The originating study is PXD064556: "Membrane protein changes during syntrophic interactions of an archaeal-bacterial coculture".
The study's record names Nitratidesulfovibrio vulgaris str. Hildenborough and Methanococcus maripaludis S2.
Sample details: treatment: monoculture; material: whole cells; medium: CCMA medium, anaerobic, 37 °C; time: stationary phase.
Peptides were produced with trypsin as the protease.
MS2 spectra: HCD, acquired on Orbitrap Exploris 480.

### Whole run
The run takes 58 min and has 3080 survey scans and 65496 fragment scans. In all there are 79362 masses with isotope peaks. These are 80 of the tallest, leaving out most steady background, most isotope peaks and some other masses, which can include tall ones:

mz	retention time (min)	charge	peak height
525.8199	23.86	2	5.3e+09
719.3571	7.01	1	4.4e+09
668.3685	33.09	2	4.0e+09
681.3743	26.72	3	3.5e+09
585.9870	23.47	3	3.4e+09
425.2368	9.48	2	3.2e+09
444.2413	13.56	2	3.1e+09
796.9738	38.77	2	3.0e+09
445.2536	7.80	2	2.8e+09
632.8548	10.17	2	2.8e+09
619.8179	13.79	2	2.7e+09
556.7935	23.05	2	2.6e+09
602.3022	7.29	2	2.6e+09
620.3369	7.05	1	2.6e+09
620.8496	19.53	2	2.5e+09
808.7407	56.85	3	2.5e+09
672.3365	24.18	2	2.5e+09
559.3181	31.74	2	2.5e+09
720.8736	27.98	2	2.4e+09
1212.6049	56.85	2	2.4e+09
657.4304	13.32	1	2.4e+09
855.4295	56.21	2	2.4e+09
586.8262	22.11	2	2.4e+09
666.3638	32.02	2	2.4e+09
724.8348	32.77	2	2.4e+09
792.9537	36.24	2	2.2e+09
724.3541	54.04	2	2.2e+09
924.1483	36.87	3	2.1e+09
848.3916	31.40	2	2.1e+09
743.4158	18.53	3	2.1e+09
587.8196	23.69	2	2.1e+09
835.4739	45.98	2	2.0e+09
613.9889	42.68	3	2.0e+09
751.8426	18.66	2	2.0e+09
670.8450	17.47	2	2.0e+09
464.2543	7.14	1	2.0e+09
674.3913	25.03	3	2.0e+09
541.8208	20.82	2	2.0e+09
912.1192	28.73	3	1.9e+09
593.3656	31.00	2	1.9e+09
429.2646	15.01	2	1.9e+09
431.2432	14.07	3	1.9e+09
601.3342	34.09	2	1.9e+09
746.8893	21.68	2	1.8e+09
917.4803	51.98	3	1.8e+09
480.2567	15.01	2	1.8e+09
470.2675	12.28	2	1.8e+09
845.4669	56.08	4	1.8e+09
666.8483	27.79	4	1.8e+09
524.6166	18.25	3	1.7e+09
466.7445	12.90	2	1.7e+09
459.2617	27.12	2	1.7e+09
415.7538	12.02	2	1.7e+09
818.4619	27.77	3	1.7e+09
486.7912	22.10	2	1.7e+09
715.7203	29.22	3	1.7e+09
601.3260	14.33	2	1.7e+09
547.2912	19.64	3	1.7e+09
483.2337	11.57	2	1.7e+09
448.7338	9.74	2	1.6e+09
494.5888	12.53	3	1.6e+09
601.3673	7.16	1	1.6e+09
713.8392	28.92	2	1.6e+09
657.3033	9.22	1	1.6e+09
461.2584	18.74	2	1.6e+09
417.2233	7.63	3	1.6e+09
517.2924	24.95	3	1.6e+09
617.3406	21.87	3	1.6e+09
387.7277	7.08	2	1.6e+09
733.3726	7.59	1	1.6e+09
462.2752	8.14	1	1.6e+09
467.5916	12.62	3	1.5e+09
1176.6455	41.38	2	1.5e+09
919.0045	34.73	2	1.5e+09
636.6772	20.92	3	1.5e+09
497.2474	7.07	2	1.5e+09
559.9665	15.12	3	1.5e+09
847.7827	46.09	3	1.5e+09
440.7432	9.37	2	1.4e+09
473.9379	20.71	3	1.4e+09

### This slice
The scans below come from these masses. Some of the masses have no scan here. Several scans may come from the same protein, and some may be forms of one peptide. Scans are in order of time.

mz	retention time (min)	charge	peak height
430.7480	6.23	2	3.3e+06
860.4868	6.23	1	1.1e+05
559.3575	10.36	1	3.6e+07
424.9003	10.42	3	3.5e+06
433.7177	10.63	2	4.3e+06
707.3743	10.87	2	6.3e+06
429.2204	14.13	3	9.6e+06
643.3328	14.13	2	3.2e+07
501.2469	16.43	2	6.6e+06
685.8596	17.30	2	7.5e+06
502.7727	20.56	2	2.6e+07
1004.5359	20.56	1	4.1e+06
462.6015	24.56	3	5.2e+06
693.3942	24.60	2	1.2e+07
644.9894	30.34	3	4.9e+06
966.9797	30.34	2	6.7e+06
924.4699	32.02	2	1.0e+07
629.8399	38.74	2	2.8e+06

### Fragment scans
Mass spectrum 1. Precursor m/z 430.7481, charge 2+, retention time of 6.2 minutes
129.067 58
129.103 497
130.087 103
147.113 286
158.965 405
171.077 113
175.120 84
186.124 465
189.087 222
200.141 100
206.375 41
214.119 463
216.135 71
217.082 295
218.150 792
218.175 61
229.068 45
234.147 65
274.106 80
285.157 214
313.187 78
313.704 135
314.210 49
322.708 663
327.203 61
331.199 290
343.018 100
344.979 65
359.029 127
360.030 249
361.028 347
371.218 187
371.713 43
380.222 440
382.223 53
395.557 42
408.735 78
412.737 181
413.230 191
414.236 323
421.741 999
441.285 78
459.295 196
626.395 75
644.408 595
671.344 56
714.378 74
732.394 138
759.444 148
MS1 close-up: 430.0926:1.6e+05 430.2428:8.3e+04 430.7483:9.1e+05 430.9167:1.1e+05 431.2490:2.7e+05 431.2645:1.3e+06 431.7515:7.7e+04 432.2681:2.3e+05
First choice: TDGKKPSK
Chance of being right: 0.99
Other possibilities: none
Ions assigned: 147.113 y1, 234.147 y2, 331.199 y3, 459.295 y4, 644.408 y6, 322.708 y6²⁺, 759.444 y7, 380.222 y7²⁺, 217.082 b2, 274.106 b3, 714.378 b7, 129.103 y1-H2O, 130.087 y1-NH3, 216.135 y2-H2O, 313.187 y3-H2O, 441.285 y4-H2O, 626.395 y6-H2O, 313.704 y6-H2O²⁺, 371.218 y7-H2O²⁺, 371.713 y7-NH3²⁺, 189.087 a2, 421.741 p-H2O²⁺, 186.124 int. GK

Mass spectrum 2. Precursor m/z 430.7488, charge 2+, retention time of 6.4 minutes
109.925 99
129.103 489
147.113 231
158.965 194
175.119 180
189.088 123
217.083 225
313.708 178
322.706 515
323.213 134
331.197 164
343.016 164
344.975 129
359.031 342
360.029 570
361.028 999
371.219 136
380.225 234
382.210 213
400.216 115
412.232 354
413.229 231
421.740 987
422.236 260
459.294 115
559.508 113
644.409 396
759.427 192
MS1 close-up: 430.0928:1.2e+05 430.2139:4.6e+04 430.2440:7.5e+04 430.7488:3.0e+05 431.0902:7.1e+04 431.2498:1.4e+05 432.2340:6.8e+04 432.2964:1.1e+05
Same precursor as scan 1 and at about the same time. Shared peaks include that scan's b2, y1, y3, y4, y6, y6²⁺, y7 and y7²⁺.
First choice: TDGKKPSK
Chance of being right: 0.98
Other possibilities: none
Ions assigned: 147.113 y1, 331.197 y3, 459.294 y4, 644.409 y6, 322.706 y6²⁺, 759.427 y7, 380.225 y7²⁺, 217.083 b2, 129.103 y1-H2O, 313.708 y6-H2O²⁺, 371.219 y7-H2O²⁺, 189.088 a2, 421.740 p-H2O²⁺, 422.236 p-NH3²⁺

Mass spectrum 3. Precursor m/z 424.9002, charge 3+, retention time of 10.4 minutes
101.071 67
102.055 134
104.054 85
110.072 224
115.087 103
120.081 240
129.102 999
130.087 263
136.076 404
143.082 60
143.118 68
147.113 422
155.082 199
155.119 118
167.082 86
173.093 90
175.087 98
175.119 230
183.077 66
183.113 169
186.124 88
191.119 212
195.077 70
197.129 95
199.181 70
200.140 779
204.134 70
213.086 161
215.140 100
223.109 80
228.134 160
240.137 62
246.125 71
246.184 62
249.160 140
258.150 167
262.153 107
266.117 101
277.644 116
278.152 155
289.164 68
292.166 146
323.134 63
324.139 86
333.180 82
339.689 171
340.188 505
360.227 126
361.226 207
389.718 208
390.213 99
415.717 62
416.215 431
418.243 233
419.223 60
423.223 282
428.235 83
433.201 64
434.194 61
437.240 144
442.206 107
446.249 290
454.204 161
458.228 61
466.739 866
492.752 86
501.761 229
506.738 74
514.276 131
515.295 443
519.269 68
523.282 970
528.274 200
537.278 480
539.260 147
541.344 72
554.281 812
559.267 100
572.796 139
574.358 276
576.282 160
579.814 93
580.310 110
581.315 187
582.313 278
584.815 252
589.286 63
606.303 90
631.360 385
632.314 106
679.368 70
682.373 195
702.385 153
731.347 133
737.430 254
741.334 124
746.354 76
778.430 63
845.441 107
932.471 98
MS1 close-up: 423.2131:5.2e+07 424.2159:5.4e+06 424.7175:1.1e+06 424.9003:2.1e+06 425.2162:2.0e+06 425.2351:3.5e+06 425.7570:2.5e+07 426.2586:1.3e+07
First choice: NLLSYKHQNR
Chance of being right: 0.99
Other possibilities: none
Ions assigned: 175.119 y1, 289.164 y2, 554.281 y4, 277.644 y4²⁺, 682.373 y5, 845.441 y6, 423.223 y6²⁺, 932.471 y7, 466.739 y7²⁺, 523.282 y8²⁺, 228.134 b2, 333.180 y5-NH3²⁺, 458.228 y7-NH3²⁺, 514.276 y8-H2O²⁺, 702.385 b6-NH3, 200.140 a2, 419.223 p-NH3³⁺, 101.071 immonium Q, 110.072 immonium H, 136.076 immonium Y

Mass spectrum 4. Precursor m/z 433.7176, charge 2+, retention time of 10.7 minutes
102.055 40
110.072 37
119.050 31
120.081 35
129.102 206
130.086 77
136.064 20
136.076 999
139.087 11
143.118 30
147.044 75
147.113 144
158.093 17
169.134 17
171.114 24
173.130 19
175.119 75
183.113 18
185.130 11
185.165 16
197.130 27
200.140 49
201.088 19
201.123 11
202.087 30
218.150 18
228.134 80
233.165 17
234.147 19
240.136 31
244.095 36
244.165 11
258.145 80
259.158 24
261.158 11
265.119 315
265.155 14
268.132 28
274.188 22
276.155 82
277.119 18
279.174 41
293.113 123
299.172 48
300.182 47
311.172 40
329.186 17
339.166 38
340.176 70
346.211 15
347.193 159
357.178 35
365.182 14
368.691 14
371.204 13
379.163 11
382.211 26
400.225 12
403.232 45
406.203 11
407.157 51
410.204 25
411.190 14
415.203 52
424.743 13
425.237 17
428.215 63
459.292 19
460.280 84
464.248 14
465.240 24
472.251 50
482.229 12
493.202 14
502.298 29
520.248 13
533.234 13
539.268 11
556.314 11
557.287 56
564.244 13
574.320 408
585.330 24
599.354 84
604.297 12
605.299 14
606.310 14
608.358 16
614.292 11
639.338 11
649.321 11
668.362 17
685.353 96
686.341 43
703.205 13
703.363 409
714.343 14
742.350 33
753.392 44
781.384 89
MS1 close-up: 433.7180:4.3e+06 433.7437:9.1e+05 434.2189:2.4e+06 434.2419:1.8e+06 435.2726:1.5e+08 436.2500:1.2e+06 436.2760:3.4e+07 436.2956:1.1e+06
First choice: YENLAEK
Chance of being right: 0.99
Other possibilities: none
Ions assigned: 147.113 y1, 276.155 y2, 347.193 y3, 460.280 y4, 574.320 y5, 703.363 y6, 293.113 b2, 407.157 b3, 129.102 y1-H2O, 130.086 y1-NH3, 258.145 y2-H2O, 329.186 y3-H2O, 556.314 y5-H2O, 685.353 y6-H2O, 686.341 y6-NH3, 265.119 a2, 379.163 a3, 185.130 int. LA, 200.140 int. NL-CO, 201.088 int. AE, 228.134 int. NL, 244.095 int. EN, 299.172 int. NLA, 339.166 int. ENL-H2O, 357.178 int. ENL, 428.215 int. ENLA, 102.055 immonium E, 136.076 immonium Y

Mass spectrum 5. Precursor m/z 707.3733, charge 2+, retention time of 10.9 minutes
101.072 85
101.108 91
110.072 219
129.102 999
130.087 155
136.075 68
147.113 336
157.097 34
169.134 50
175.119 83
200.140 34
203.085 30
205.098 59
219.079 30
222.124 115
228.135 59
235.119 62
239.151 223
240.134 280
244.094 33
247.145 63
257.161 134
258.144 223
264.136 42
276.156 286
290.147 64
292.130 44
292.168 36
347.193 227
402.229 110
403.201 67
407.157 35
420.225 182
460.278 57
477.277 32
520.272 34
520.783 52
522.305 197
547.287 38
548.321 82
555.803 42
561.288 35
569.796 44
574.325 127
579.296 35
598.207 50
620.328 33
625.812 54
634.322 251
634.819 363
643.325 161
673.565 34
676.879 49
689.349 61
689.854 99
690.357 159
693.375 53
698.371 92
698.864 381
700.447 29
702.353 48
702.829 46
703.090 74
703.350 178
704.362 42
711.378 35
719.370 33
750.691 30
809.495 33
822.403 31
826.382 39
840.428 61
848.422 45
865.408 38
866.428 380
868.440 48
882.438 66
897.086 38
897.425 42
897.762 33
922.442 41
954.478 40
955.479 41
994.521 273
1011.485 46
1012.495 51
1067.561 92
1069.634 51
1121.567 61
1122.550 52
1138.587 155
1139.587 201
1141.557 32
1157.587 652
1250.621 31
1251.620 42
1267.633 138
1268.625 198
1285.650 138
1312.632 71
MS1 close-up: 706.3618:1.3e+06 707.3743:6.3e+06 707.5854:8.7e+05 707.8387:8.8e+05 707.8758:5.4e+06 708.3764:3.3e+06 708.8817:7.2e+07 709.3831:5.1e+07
Relative to scan 4, this peptide measures about 547.31 Da heavier. Recurring here: scan 4's y1, y2, y3, y4 and y5. Shifted by that mass: that scan's b2 to 840.428 (b6 here), b3 to 954.478 (b7 here).
First choice: KQYKYENLAEK
Chance of being right: 0.99
Other possibilities: none
Ions assigned: 147.113 y1, 276.156 y2, 347.193 y3, 460.278 y4, 574.325 y5, 866.428 y7, 994.521 y8, 1157.587 y9, 579.296 y9²⁺, 1285.650 y10, 643.325 y10²⁺, 257.161 b2, 420.225 b3, 548.321 b4, 711.378 b5, 840.428 b6, 954.478 b7, 1067.561 b8, 1138.587 b9, 569.796 b9²⁺, 1267.633 b10, 634.322 b10²⁺, 129.102 y1-H2O, 130.087 y1-NH3, 258.144 y2-H2O, 848.422 y7-H2O, 1139.587 y9-H2O, 1268.625 y10-NH3, 634.819 y10-NH3²⁺, 239.151 b2-H2O, 240.134 b2-NH3, 403.201 b3-NH3, 693.375 b5-H2O, 1121.567 b9-NH3, 561.288 b9-NH3²⁺, 1250.621 b10-NH3, 625.812 b10-NH3²⁺, 101.108 a1, 698.371 p-H2O²⁺, 698.864 p-NH3²⁺, 200.140 int. NL-CO, 228.135 int. NL, 244.094 int. EN, 264.136 int. QY-CO, 292.130 int. QY, 292.168 int. YK, 407.157 int. YEN, 101.072 immonium Q, 136.075 immonium Y, 955.479 b7 M+1, 1251.620 b10-NH3 M+1

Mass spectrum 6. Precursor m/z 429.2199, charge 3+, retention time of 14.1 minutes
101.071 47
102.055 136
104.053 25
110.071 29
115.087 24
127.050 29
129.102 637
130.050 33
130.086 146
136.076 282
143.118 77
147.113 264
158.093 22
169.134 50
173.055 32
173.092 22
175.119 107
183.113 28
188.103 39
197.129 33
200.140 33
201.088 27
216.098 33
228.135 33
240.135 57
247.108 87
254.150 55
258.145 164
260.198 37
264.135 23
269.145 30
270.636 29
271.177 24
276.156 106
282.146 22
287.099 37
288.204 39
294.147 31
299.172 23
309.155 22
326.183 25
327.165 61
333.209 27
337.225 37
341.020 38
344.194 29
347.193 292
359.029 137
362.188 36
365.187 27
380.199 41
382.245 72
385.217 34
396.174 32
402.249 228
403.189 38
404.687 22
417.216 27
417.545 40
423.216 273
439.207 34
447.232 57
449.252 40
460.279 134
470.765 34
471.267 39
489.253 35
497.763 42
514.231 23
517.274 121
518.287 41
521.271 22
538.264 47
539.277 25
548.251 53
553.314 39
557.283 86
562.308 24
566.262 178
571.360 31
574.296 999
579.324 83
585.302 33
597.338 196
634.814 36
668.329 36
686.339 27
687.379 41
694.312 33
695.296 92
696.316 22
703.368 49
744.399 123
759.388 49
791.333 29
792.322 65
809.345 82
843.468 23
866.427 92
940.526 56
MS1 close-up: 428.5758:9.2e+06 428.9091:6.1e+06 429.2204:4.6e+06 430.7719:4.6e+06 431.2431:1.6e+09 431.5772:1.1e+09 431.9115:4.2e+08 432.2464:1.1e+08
Against scan 5, this peptide measures about 128.09 Da lighter. Shared peaks include that scan's y1, y2, y3, y4 and y7.
First choice: QYKYENLAEK
Chance of being right: 0.99
Other possibilities: none
Ions assigned: 147.113 y1, 276.156 y2, 347.193 y3, 460.279 y4, 703.368 y6, 866.427 y7, 497.763 y8²⁺, 129.102 y1-H2O, 130.086 y1-NH3, 258.145 y2-H2O, 686.339 y6-NH3, 489.253 y8-NH3²⁺, 566.262 b4-NH3, 809.345 b6-NH3, 404.687 b6-H2O²⁺, 101.071 a1, 264.135 a2, 423.216 p-H2O³⁺, 299.172 int. NLA, 102.055 immonium E, 136.076 immonium Y
Looks chimeric with: NTKPVGIGDNLR, 3+, precursor 428.58. Ions: 175.119 y1, 216.098 b2, 288.204 y2, 344.194 b3, 402.249 y3, 517.274 y4, 574.296 y5, 597.338 b6, 687.379 y6, 744.399 y7, 843.468 y8, 940.526 y9

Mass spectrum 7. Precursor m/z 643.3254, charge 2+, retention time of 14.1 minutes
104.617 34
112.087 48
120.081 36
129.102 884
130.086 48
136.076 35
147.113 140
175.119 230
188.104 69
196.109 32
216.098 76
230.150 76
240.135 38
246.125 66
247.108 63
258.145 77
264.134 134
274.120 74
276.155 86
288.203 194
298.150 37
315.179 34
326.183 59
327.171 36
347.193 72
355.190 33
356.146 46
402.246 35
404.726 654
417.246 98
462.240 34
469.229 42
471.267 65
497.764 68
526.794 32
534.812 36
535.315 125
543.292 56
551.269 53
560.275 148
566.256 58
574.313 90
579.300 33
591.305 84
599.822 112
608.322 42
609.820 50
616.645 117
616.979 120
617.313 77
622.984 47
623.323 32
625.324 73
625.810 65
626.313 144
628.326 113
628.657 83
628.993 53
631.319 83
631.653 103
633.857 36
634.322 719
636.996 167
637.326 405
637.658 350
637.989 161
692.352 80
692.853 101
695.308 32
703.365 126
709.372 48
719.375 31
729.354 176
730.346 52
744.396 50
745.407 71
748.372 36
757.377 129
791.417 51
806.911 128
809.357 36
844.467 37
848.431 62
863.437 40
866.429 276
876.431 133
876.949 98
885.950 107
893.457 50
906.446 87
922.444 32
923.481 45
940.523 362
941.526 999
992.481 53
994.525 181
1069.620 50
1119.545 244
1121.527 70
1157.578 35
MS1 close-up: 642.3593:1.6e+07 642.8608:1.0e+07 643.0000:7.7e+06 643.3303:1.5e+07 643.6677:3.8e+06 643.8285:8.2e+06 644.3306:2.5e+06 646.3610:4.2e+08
Same neutral mass as scan 6, at another charge and at about the same time. The peaks in common include scan 6's y1, y2, y3, y6, y7 and y8²⁺.
First choice: QYKYENLAEK
Chance of being right: 0.99
Other possibilities: none
Ions assigned: 147.113 y1, 276.155 y2, 347.193 y3, 574.313 y5, 703.365 y6, 866.429 y7, 994.525 y8, 497.764 y8²⁺, 1157.578 y9, 579.300 y9²⁺, 129.102 y1-H2O, 130.086 y1-NH3, 258.145 y2-H2O, 274.120 b2-H2O, 566.256 b4-NH3, 695.308 b5-NH3, 809.357 b6-NH3, 922.444 b7-NH3, 992.481 b8-H2O, 1121.527 b9-H2O, 264.134 a2, 634.322 p-H2O²⁺, 136.076 immonium Y
Looks chimeric with: GTRVEGEFKDVTYNRR, 3+, precursor 643.00. Ions: 175.119 y1, 315.179 b3, 543.292 b5, 709.372 y5, 729.354 b7, 1119.545 b10

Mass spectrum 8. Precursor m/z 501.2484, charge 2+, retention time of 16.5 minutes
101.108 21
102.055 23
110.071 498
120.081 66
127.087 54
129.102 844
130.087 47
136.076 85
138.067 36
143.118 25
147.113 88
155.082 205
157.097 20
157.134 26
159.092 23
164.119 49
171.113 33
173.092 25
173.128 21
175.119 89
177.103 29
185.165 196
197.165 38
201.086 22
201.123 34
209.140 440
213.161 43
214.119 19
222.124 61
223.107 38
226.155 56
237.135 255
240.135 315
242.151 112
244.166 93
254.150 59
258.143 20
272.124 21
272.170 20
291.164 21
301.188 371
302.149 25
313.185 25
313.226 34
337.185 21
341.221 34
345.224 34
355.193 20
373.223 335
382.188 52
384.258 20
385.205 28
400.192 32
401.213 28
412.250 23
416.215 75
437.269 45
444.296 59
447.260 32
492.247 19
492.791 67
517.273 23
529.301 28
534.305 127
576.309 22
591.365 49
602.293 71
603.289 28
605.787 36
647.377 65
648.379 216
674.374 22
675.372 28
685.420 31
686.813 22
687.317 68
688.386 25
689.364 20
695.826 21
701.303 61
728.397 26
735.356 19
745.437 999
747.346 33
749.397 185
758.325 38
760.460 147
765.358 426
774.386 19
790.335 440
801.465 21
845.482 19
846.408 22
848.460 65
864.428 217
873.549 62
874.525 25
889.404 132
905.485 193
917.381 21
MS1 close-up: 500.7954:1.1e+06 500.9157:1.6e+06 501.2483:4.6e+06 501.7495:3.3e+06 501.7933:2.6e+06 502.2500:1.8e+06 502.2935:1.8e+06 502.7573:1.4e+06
First choice: HVYWDGPK
Chance of being right: 0.99
Other possibilities: none
Ions assigned: 147.113 y1, 244.166 y2, 301.188 y3, 416.215 y4, 602.293 y5, 765.358 y6, 864.428 y7, 237.135 b2, 701.303 b5, 758.325 b6, 129.102 y1-H2O, 130.087 y1-NH3, 226.155 y2-H2O, 747.346 y6-H2O, 846.408 y7-H2O, 382.188 b3-H2O, 209.140 a2, 101.108 immonium K, 110.071 immonium H, 136.076 immonium Y, 159.092 immonium W

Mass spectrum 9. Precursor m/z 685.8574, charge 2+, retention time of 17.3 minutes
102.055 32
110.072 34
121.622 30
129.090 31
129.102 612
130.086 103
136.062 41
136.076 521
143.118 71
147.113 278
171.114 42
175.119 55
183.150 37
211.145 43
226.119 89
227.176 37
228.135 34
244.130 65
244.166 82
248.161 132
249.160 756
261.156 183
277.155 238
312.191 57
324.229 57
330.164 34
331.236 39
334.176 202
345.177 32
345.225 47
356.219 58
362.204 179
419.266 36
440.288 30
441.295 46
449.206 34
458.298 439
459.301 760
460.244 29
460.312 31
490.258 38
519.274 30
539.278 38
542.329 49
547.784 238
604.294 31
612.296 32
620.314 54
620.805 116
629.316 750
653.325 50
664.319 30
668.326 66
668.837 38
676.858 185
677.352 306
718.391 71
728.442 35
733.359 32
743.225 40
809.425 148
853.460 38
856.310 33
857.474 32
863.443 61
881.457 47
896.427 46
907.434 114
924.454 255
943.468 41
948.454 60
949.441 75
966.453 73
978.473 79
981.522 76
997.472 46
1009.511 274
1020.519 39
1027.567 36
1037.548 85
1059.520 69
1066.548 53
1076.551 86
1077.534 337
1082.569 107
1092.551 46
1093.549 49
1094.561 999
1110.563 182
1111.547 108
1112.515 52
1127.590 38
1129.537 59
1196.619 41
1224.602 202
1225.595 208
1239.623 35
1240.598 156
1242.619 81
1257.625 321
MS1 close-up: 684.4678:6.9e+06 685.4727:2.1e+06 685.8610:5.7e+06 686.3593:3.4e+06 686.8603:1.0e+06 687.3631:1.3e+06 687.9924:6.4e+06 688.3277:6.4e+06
First choice: IYGIDRYQTNK
Chance of being right: 0.99
Other possibilities: none
Ions assigned: 147.113 y1, 261.156 y2, 362.204 y3, 490.258 y4, 653.325 y5, 809.425 y6, 924.454 y7, 1037.548 y8, 519.274 y8²⁺, 1094.561 y9, 547.784 y9²⁺, 1257.625 y10, 629.316 y10²⁺, 277.155 b2, 334.176 b3, 718.391 b6, 881.457 b7, 1009.511 b8, 1110.563 b9, 1224.602 b10, 129.102 y1-H2O, 130.086 y1-NH3, 244.130 y2-NH3, 345.177 y3-NH3, 907.434 y7-NH3, 1020.519 y8-NH3, 1076.551 y9-H2O, 1077.534 y9-NH3, 1239.623 y10-H2O, 1240.598 y10-NH3, 620.314 y10-H2O²⁺, 620.805 y10-NH3²⁺, 863.443 b7-H2O, 1092.551 b9-H2O, 604.294 b10-NH3²⁺, 249.160 a2, 853.460 a7, 981.522 a8, 1082.569 a9, 676.858 p-H2O²⁺, 143.118 int. GI-CO, 171.114 int. GI, 449.206 int. YGID, 136.076 immonium Y, 1093.549 b9-H2O M+1, 1225.595 b10 M+1

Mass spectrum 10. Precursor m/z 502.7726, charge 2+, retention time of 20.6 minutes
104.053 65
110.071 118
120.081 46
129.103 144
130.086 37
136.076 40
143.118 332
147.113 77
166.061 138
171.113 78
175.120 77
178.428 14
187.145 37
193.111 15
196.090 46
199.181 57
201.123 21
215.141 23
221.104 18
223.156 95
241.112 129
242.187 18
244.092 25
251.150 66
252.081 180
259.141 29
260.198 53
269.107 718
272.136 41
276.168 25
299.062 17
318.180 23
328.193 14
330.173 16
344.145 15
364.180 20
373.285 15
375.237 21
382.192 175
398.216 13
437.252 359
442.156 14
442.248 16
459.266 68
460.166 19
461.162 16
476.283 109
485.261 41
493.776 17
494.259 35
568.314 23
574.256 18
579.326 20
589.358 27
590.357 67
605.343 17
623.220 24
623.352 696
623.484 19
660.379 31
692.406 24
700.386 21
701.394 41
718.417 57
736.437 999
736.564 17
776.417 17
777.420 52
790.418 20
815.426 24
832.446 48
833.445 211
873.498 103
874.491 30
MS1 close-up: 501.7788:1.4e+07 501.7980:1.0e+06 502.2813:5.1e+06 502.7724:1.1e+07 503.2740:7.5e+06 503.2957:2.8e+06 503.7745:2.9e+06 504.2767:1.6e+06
First choice: MHIFTVTR
Chance of being right: 0.99
Other possibilities: none
Ions assigned: 175.120 y1, 276.168 y2, 375.237 y3, 476.283 y4, 623.352 y5, 736.437 y6, 873.498 y7, 437.252 y7²⁺, 269.107 b2, 382.192 b3, 259.141 y2-NH3, 605.343 y5-H2O, 364.180 b3-H2O, 241.112 a2, 494.259 p-NH3²⁺, 201.123 int. TV, 223.156 int. HI-CO, 251.150 int. HI, 104.053 immonium M, 110.071 immonium H, 120.081 immonium F

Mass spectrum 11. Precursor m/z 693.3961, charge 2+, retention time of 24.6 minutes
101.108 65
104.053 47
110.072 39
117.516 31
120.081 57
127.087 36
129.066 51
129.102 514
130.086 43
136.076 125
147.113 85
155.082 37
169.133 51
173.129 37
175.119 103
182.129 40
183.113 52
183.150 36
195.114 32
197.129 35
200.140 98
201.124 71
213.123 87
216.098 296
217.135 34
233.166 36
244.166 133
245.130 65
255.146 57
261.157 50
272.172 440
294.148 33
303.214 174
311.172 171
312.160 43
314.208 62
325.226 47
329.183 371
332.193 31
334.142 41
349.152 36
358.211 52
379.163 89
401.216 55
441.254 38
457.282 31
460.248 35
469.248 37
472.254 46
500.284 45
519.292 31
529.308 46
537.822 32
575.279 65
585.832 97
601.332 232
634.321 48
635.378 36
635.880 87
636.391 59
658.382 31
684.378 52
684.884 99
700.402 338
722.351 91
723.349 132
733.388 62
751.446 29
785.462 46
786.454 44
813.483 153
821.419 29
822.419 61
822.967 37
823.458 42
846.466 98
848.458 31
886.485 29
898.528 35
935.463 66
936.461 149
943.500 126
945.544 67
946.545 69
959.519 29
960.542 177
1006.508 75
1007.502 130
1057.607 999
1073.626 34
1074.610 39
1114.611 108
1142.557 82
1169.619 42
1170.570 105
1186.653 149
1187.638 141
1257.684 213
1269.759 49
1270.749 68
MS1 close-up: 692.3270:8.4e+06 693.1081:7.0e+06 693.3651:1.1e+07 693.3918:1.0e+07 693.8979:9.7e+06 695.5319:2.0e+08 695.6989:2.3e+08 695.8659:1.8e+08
First choice: KAEPFIVTVEPR
Chance of being right: 0.99
Other possibilities: none
Ions assigned: 175.119 y1, 272.172 y2, 401.216 y3, 500.284 y4, 601.332 y5, 700.402 y6, 813.483 y7, 1057.607 y9, 529.308 y9²⁺, 1186.653 y10, 1257.684 y11, 200.140 b2, 329.183 b3, 785.462 b7, 1114.611 b10, 255.146 y2-NH3, 1169.619 y10-NH3, 182.129 b2-H2O, 183.113 b2-NH3, 311.172 b3-H2O, 312.160 b3-NH3, 101.108 a1, 684.884 p-NH3²⁺, 173.129 int. VT-CO, 201.124 int. VT, 217.135 int. PF-CO, 245.130 int. PF, 314.208 int. IVT, 358.211 int. PFI, 457.282 int. PFIV, 120.081 immonium F

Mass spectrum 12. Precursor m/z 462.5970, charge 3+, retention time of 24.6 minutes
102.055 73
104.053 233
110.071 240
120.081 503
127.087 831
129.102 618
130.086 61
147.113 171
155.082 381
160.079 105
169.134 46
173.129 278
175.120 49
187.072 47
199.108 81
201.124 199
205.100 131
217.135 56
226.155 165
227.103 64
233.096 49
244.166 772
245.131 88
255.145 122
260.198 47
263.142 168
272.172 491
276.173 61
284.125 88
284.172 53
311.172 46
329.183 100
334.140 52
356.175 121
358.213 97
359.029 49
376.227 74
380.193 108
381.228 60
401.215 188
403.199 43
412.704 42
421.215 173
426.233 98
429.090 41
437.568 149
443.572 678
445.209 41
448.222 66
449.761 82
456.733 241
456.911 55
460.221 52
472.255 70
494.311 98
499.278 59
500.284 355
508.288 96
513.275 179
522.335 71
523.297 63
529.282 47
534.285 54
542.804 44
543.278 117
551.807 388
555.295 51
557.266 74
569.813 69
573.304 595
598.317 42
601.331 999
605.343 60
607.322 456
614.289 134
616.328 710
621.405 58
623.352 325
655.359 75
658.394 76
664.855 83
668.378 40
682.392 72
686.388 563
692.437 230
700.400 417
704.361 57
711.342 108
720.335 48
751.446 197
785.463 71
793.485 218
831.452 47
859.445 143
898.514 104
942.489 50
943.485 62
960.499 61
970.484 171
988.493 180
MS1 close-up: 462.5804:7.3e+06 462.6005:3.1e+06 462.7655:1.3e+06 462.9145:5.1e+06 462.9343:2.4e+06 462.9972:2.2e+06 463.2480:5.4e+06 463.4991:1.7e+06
The same neutral mass as scan 11, in a different charge state and at about the same time. Recurring here: scan 11's b3, b7, y1, y2, y3, y4, y5 and y6.
First choice: KAEPFIVTVEPR
Chance of being right: 0.99
Other possibilities: none
Ions assigned: 175.120 y1, 272.172 y2, 401.215 y3, 500.284 y4, 601.331 y5, 700.400 y6, 329.183 b3, 426.233 b4, 573.304 b5, 686.388 b6, 785.463 b7, 255.145 y2-NH3, 682.392 y6-H2O, 311.172 b3-H2O, 555.295 b5-H2O, 668.378 b6-H2O, 658.394 a6, 358.213 int. PFI, 445.209 int. AEPF, 102.055 immonium E, 120.081 immonium F
Looks chimeric with: GPEGFFKELHPK, 3+, precursor 462.58. Ions: 147.113 y1, 155.082 b2, 244.166 y2, 284.125 b3, 494.311 y4, 623.352 y5, 751.446 y6, 898.514 y7

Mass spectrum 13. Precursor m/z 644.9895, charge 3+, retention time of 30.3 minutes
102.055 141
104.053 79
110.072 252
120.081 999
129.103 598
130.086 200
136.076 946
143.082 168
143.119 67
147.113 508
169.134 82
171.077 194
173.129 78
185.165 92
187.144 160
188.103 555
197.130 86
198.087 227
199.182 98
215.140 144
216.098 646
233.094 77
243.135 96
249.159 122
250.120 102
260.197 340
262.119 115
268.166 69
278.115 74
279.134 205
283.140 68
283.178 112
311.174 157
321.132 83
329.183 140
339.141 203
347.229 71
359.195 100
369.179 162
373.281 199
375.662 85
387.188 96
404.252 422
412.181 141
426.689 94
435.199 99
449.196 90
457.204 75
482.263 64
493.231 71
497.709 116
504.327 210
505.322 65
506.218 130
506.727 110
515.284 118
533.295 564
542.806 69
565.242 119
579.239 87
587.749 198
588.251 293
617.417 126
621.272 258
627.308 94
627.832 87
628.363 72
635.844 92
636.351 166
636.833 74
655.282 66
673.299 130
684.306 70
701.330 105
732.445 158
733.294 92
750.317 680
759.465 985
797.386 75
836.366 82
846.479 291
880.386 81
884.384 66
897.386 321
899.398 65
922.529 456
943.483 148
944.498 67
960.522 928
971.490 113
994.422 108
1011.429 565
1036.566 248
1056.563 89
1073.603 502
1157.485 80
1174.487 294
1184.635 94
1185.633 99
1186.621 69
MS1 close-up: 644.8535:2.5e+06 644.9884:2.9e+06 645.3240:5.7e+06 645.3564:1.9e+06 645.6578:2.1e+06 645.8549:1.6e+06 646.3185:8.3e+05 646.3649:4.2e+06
First choice: NSHPGQEFNYILEGSIK
Chance of being right: 0.99
Other possibilities: none
Ions assigned: 147.113 y1, 260.197 y2, 347.229 y3, 404.252 y4, 533.295 y5, 759.465 y7, 922.529 y8, 1036.566 y9, 339.141 b3, 621.272 b6, 750.317 b7, 375.662 b7²⁺, 897.386 b8, 449.196 b8²⁺, 1011.429 b9, 506.218 b9²⁺, 1174.487 b10, 587.749 b10²⁺, 129.103 y1-H2O, 130.086 y1-NH3, 515.284 y5-H2O, 628.363 y6-H2O, 321.132 b3-H2O, 733.294 b7-NH3, 497.709 b9-NH3²⁺, 579.239 b10-NH3²⁺, 215.140 int. LE-CO, 243.135 int. LE, 250.120 int. NY-CO, 262.119 int. FN, 278.115 int. NY, 283.140 int. PGQ, 387.188 int. LEGS, 412.181 int. PGQE, 673.299 int. PGQEFN, 102.055 immonium E, 110.072 immonium H, 120.081 immonium F, 136.076 immonium Y

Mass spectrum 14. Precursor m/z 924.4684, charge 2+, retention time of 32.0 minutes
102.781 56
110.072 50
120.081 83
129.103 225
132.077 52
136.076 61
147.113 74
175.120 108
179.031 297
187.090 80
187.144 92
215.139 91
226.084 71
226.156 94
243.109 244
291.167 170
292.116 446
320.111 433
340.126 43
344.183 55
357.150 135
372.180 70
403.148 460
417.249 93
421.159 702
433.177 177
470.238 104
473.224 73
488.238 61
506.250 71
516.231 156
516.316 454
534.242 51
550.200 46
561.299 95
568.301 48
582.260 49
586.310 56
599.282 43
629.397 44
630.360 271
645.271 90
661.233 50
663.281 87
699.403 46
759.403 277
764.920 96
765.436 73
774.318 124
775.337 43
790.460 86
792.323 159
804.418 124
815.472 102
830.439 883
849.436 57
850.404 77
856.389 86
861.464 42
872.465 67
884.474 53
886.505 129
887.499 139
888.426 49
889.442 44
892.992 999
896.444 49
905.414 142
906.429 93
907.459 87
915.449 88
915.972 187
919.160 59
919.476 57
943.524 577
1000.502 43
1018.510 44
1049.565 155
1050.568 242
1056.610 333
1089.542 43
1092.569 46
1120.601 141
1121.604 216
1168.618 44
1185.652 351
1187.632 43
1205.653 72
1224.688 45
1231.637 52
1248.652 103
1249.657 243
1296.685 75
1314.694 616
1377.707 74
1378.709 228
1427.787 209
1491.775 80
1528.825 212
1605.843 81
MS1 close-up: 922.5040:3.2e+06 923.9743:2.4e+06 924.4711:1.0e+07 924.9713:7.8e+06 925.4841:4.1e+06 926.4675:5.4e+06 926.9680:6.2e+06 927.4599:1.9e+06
First choice: NQNLEQ[Deamidated]AYAGELVLER
Chance of being right: 0.50
Other possibilities: NQNLEQ[Deamidated]AYAGEIVLER - 0.50
Mass alone cannot separate the I and L versions.
Ions assigned under the best match: 175.120 y1, 417.249 y3, 516.316 y4, 629.397 y5, 815.472 y7, 886.505 y8, 1049.565 y9, 1120.601 y10, 1249.657 y11, 1378.709 y12, 1491.775 y13, 1605.843 y14, 243.109 b2, 357.150 b3, 470.238 b4, 599.282 b5, 1231.637 y11-H2O, 226.084 b2-NH3, 340.126 b3-NH3, 582.260 b5-NH3, 915.449 p-H2O²⁺, 136.076 immonium Y

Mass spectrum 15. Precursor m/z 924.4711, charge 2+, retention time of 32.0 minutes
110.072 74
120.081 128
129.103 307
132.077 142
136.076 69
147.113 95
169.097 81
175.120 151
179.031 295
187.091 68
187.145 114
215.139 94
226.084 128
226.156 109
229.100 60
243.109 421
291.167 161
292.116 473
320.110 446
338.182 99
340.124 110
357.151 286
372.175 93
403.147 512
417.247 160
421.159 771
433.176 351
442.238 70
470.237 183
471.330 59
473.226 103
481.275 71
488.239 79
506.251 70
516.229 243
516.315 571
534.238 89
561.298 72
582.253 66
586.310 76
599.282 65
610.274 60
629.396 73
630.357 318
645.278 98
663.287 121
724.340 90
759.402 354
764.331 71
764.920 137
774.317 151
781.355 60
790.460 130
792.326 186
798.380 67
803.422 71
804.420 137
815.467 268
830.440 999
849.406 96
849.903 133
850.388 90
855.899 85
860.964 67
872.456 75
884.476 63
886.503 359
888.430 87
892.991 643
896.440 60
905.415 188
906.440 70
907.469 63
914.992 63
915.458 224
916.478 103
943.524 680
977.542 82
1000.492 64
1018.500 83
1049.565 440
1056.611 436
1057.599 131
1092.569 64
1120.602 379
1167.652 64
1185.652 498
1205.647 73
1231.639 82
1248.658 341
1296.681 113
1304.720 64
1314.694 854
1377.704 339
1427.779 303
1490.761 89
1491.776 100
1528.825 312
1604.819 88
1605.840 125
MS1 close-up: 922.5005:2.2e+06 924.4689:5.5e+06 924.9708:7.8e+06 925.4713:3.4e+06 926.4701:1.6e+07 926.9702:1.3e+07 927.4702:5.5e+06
First choice: NQNLEQAYAGELVLER isolated at M+1
Chance of being right: 0.50
Other possibilities: NQNLEQAYAGEIVLER isolated at M+1 - 0.50
Mass alone cannot separate the I and L versions.
Ions assigned under the best match: 175.120 y1, 417.247 y3, 516.315 y4, 629.396 y5, 815.467 y7, 886.503 y8, 1049.565 y9, 1120.602 y10, 1248.658 y11, 1377.704 y12, 1604.819 y14, 243.109 b2, 357.151 b3, 470.237 b4, 599.282 b5, 798.380 b7, 1231.639 y11-NH3, 226.084 b2-NH3, 340.124 b3-NH3, 582.253 b5-NH3, 781.355 b7-NH3, 442.238 a4, 915.458 p-NH3²⁺, 136.076 immonium Y

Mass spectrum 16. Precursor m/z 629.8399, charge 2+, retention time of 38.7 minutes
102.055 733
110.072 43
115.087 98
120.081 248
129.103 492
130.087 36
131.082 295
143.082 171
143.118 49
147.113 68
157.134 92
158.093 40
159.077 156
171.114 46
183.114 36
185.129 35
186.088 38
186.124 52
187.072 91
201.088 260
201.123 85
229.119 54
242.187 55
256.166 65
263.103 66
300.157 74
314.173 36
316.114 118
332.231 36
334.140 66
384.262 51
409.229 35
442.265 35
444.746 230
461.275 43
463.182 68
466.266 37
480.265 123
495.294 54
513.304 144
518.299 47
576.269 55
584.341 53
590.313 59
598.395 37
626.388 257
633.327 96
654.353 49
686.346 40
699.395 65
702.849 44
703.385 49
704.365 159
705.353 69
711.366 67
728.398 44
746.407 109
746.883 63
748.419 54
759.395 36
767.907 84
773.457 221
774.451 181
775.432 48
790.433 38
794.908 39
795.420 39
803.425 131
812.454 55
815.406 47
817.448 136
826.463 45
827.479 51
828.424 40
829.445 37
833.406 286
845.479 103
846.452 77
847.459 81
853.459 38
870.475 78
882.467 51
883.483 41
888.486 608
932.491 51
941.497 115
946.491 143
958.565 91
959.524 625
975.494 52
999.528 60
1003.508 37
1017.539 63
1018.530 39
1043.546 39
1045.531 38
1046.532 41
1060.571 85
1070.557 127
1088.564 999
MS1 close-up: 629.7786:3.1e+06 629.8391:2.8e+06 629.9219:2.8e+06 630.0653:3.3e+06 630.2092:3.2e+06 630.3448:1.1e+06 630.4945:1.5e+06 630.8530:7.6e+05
First choice: LGENLETALNGK
Chance of being right: 0.40
Other possibilities: AVDGVNLSINEK - 0.10
Different peptides fit this precursor.
Ions assigned under the best match: 147.113 y1, 845.479 y8, 959.524 y9, 480.265 y9²⁺, 1088.564 y10, 171.114 b2, 300.157 b3, 828.424 b8, 941.497 b9, 129.103 y1-H2O, 130.087 y1-NH3, 186.124 y2-H2O, 827.479 y8-H2O, 1070.557 y10-H2O, 143.118 a2, 102.055 immonium E

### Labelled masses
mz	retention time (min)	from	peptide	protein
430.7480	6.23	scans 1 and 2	TDGKKPSK	Cupin domain protein (A0A2L1CC40)
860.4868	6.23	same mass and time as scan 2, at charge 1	TDGKKPSK	Cupin domain protein (A0A2L1CC40)
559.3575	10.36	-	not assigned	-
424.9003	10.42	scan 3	NLLSYKHQNR	Aminoacyl-tRNA synthetase, class II (Q6LZD6)
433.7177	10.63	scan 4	YENLAEK	Cupin domain protein (A0A2L1CC40)
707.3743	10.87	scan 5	KQYKYENLAEK	Cupin domain protein (A0A2L1CC40)
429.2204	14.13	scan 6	QYKYENLAEK	Cupin domain protein (A0A2L1CC40)
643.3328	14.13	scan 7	QYKYENLAEK	Cupin domain protein (A0A2L1CC40)
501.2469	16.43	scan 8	HVYWDGPK	Aminoacyl-tRNA synthetase, class II (Q6LZD6)
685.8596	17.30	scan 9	IYGIDRYQTNK	Aminoacyl-tRNA synthetase, class II (Q6LZD6)
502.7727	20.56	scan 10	MHIFTVTR	Cupin domain protein (A0A2L1CC40)
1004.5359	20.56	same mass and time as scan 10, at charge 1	MHIFTVTR	Cupin domain protein (A0A2L1CC40)
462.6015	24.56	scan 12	KAEPFIVTVEPR	Cupin domain protein (A0A2L1CC40)
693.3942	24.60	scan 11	KAEPFIVTVEPR	Cupin domain protein (A0A2L1CC40)
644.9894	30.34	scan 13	NSHPGQEFNYILEGSIK	Cupin domain protein (A0A2L1CC40)
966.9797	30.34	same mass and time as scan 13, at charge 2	NSHPGQEFNYILEGSIK	Cupin domain protein (A0A2L1CC40)
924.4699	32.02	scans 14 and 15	NQNLEQAYAGELVLER isolated at M+1 (I or L uncertain)	Aminoacyl-tRNA synthetase, class II (Q6LZD6)
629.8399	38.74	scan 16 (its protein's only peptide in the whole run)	LGENLETALNGK (only a guess)	Putative Fe-Mo cluster-binding NifX family protein (A0A7J9PJP4), if the peptide is right (rests on one peptide)

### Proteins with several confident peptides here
- Scans 1, 2, 4, 5, 6, 7, 10, 11, 12 and 13: 7 peptides of Cupin domain protein (MMJJ_15700, A0A2L1CC40). These scans cover residues 92-99, 110-120 and 125-161 of its 202 residues.
- Scans 3, 8, 9, 14 and 15: 4 peptides of Aminoacyl-tRNA synthetase, class II (MMP0693, Q6LZD6). These scans cover residues 98-108 and 241-274 of its 288 residues.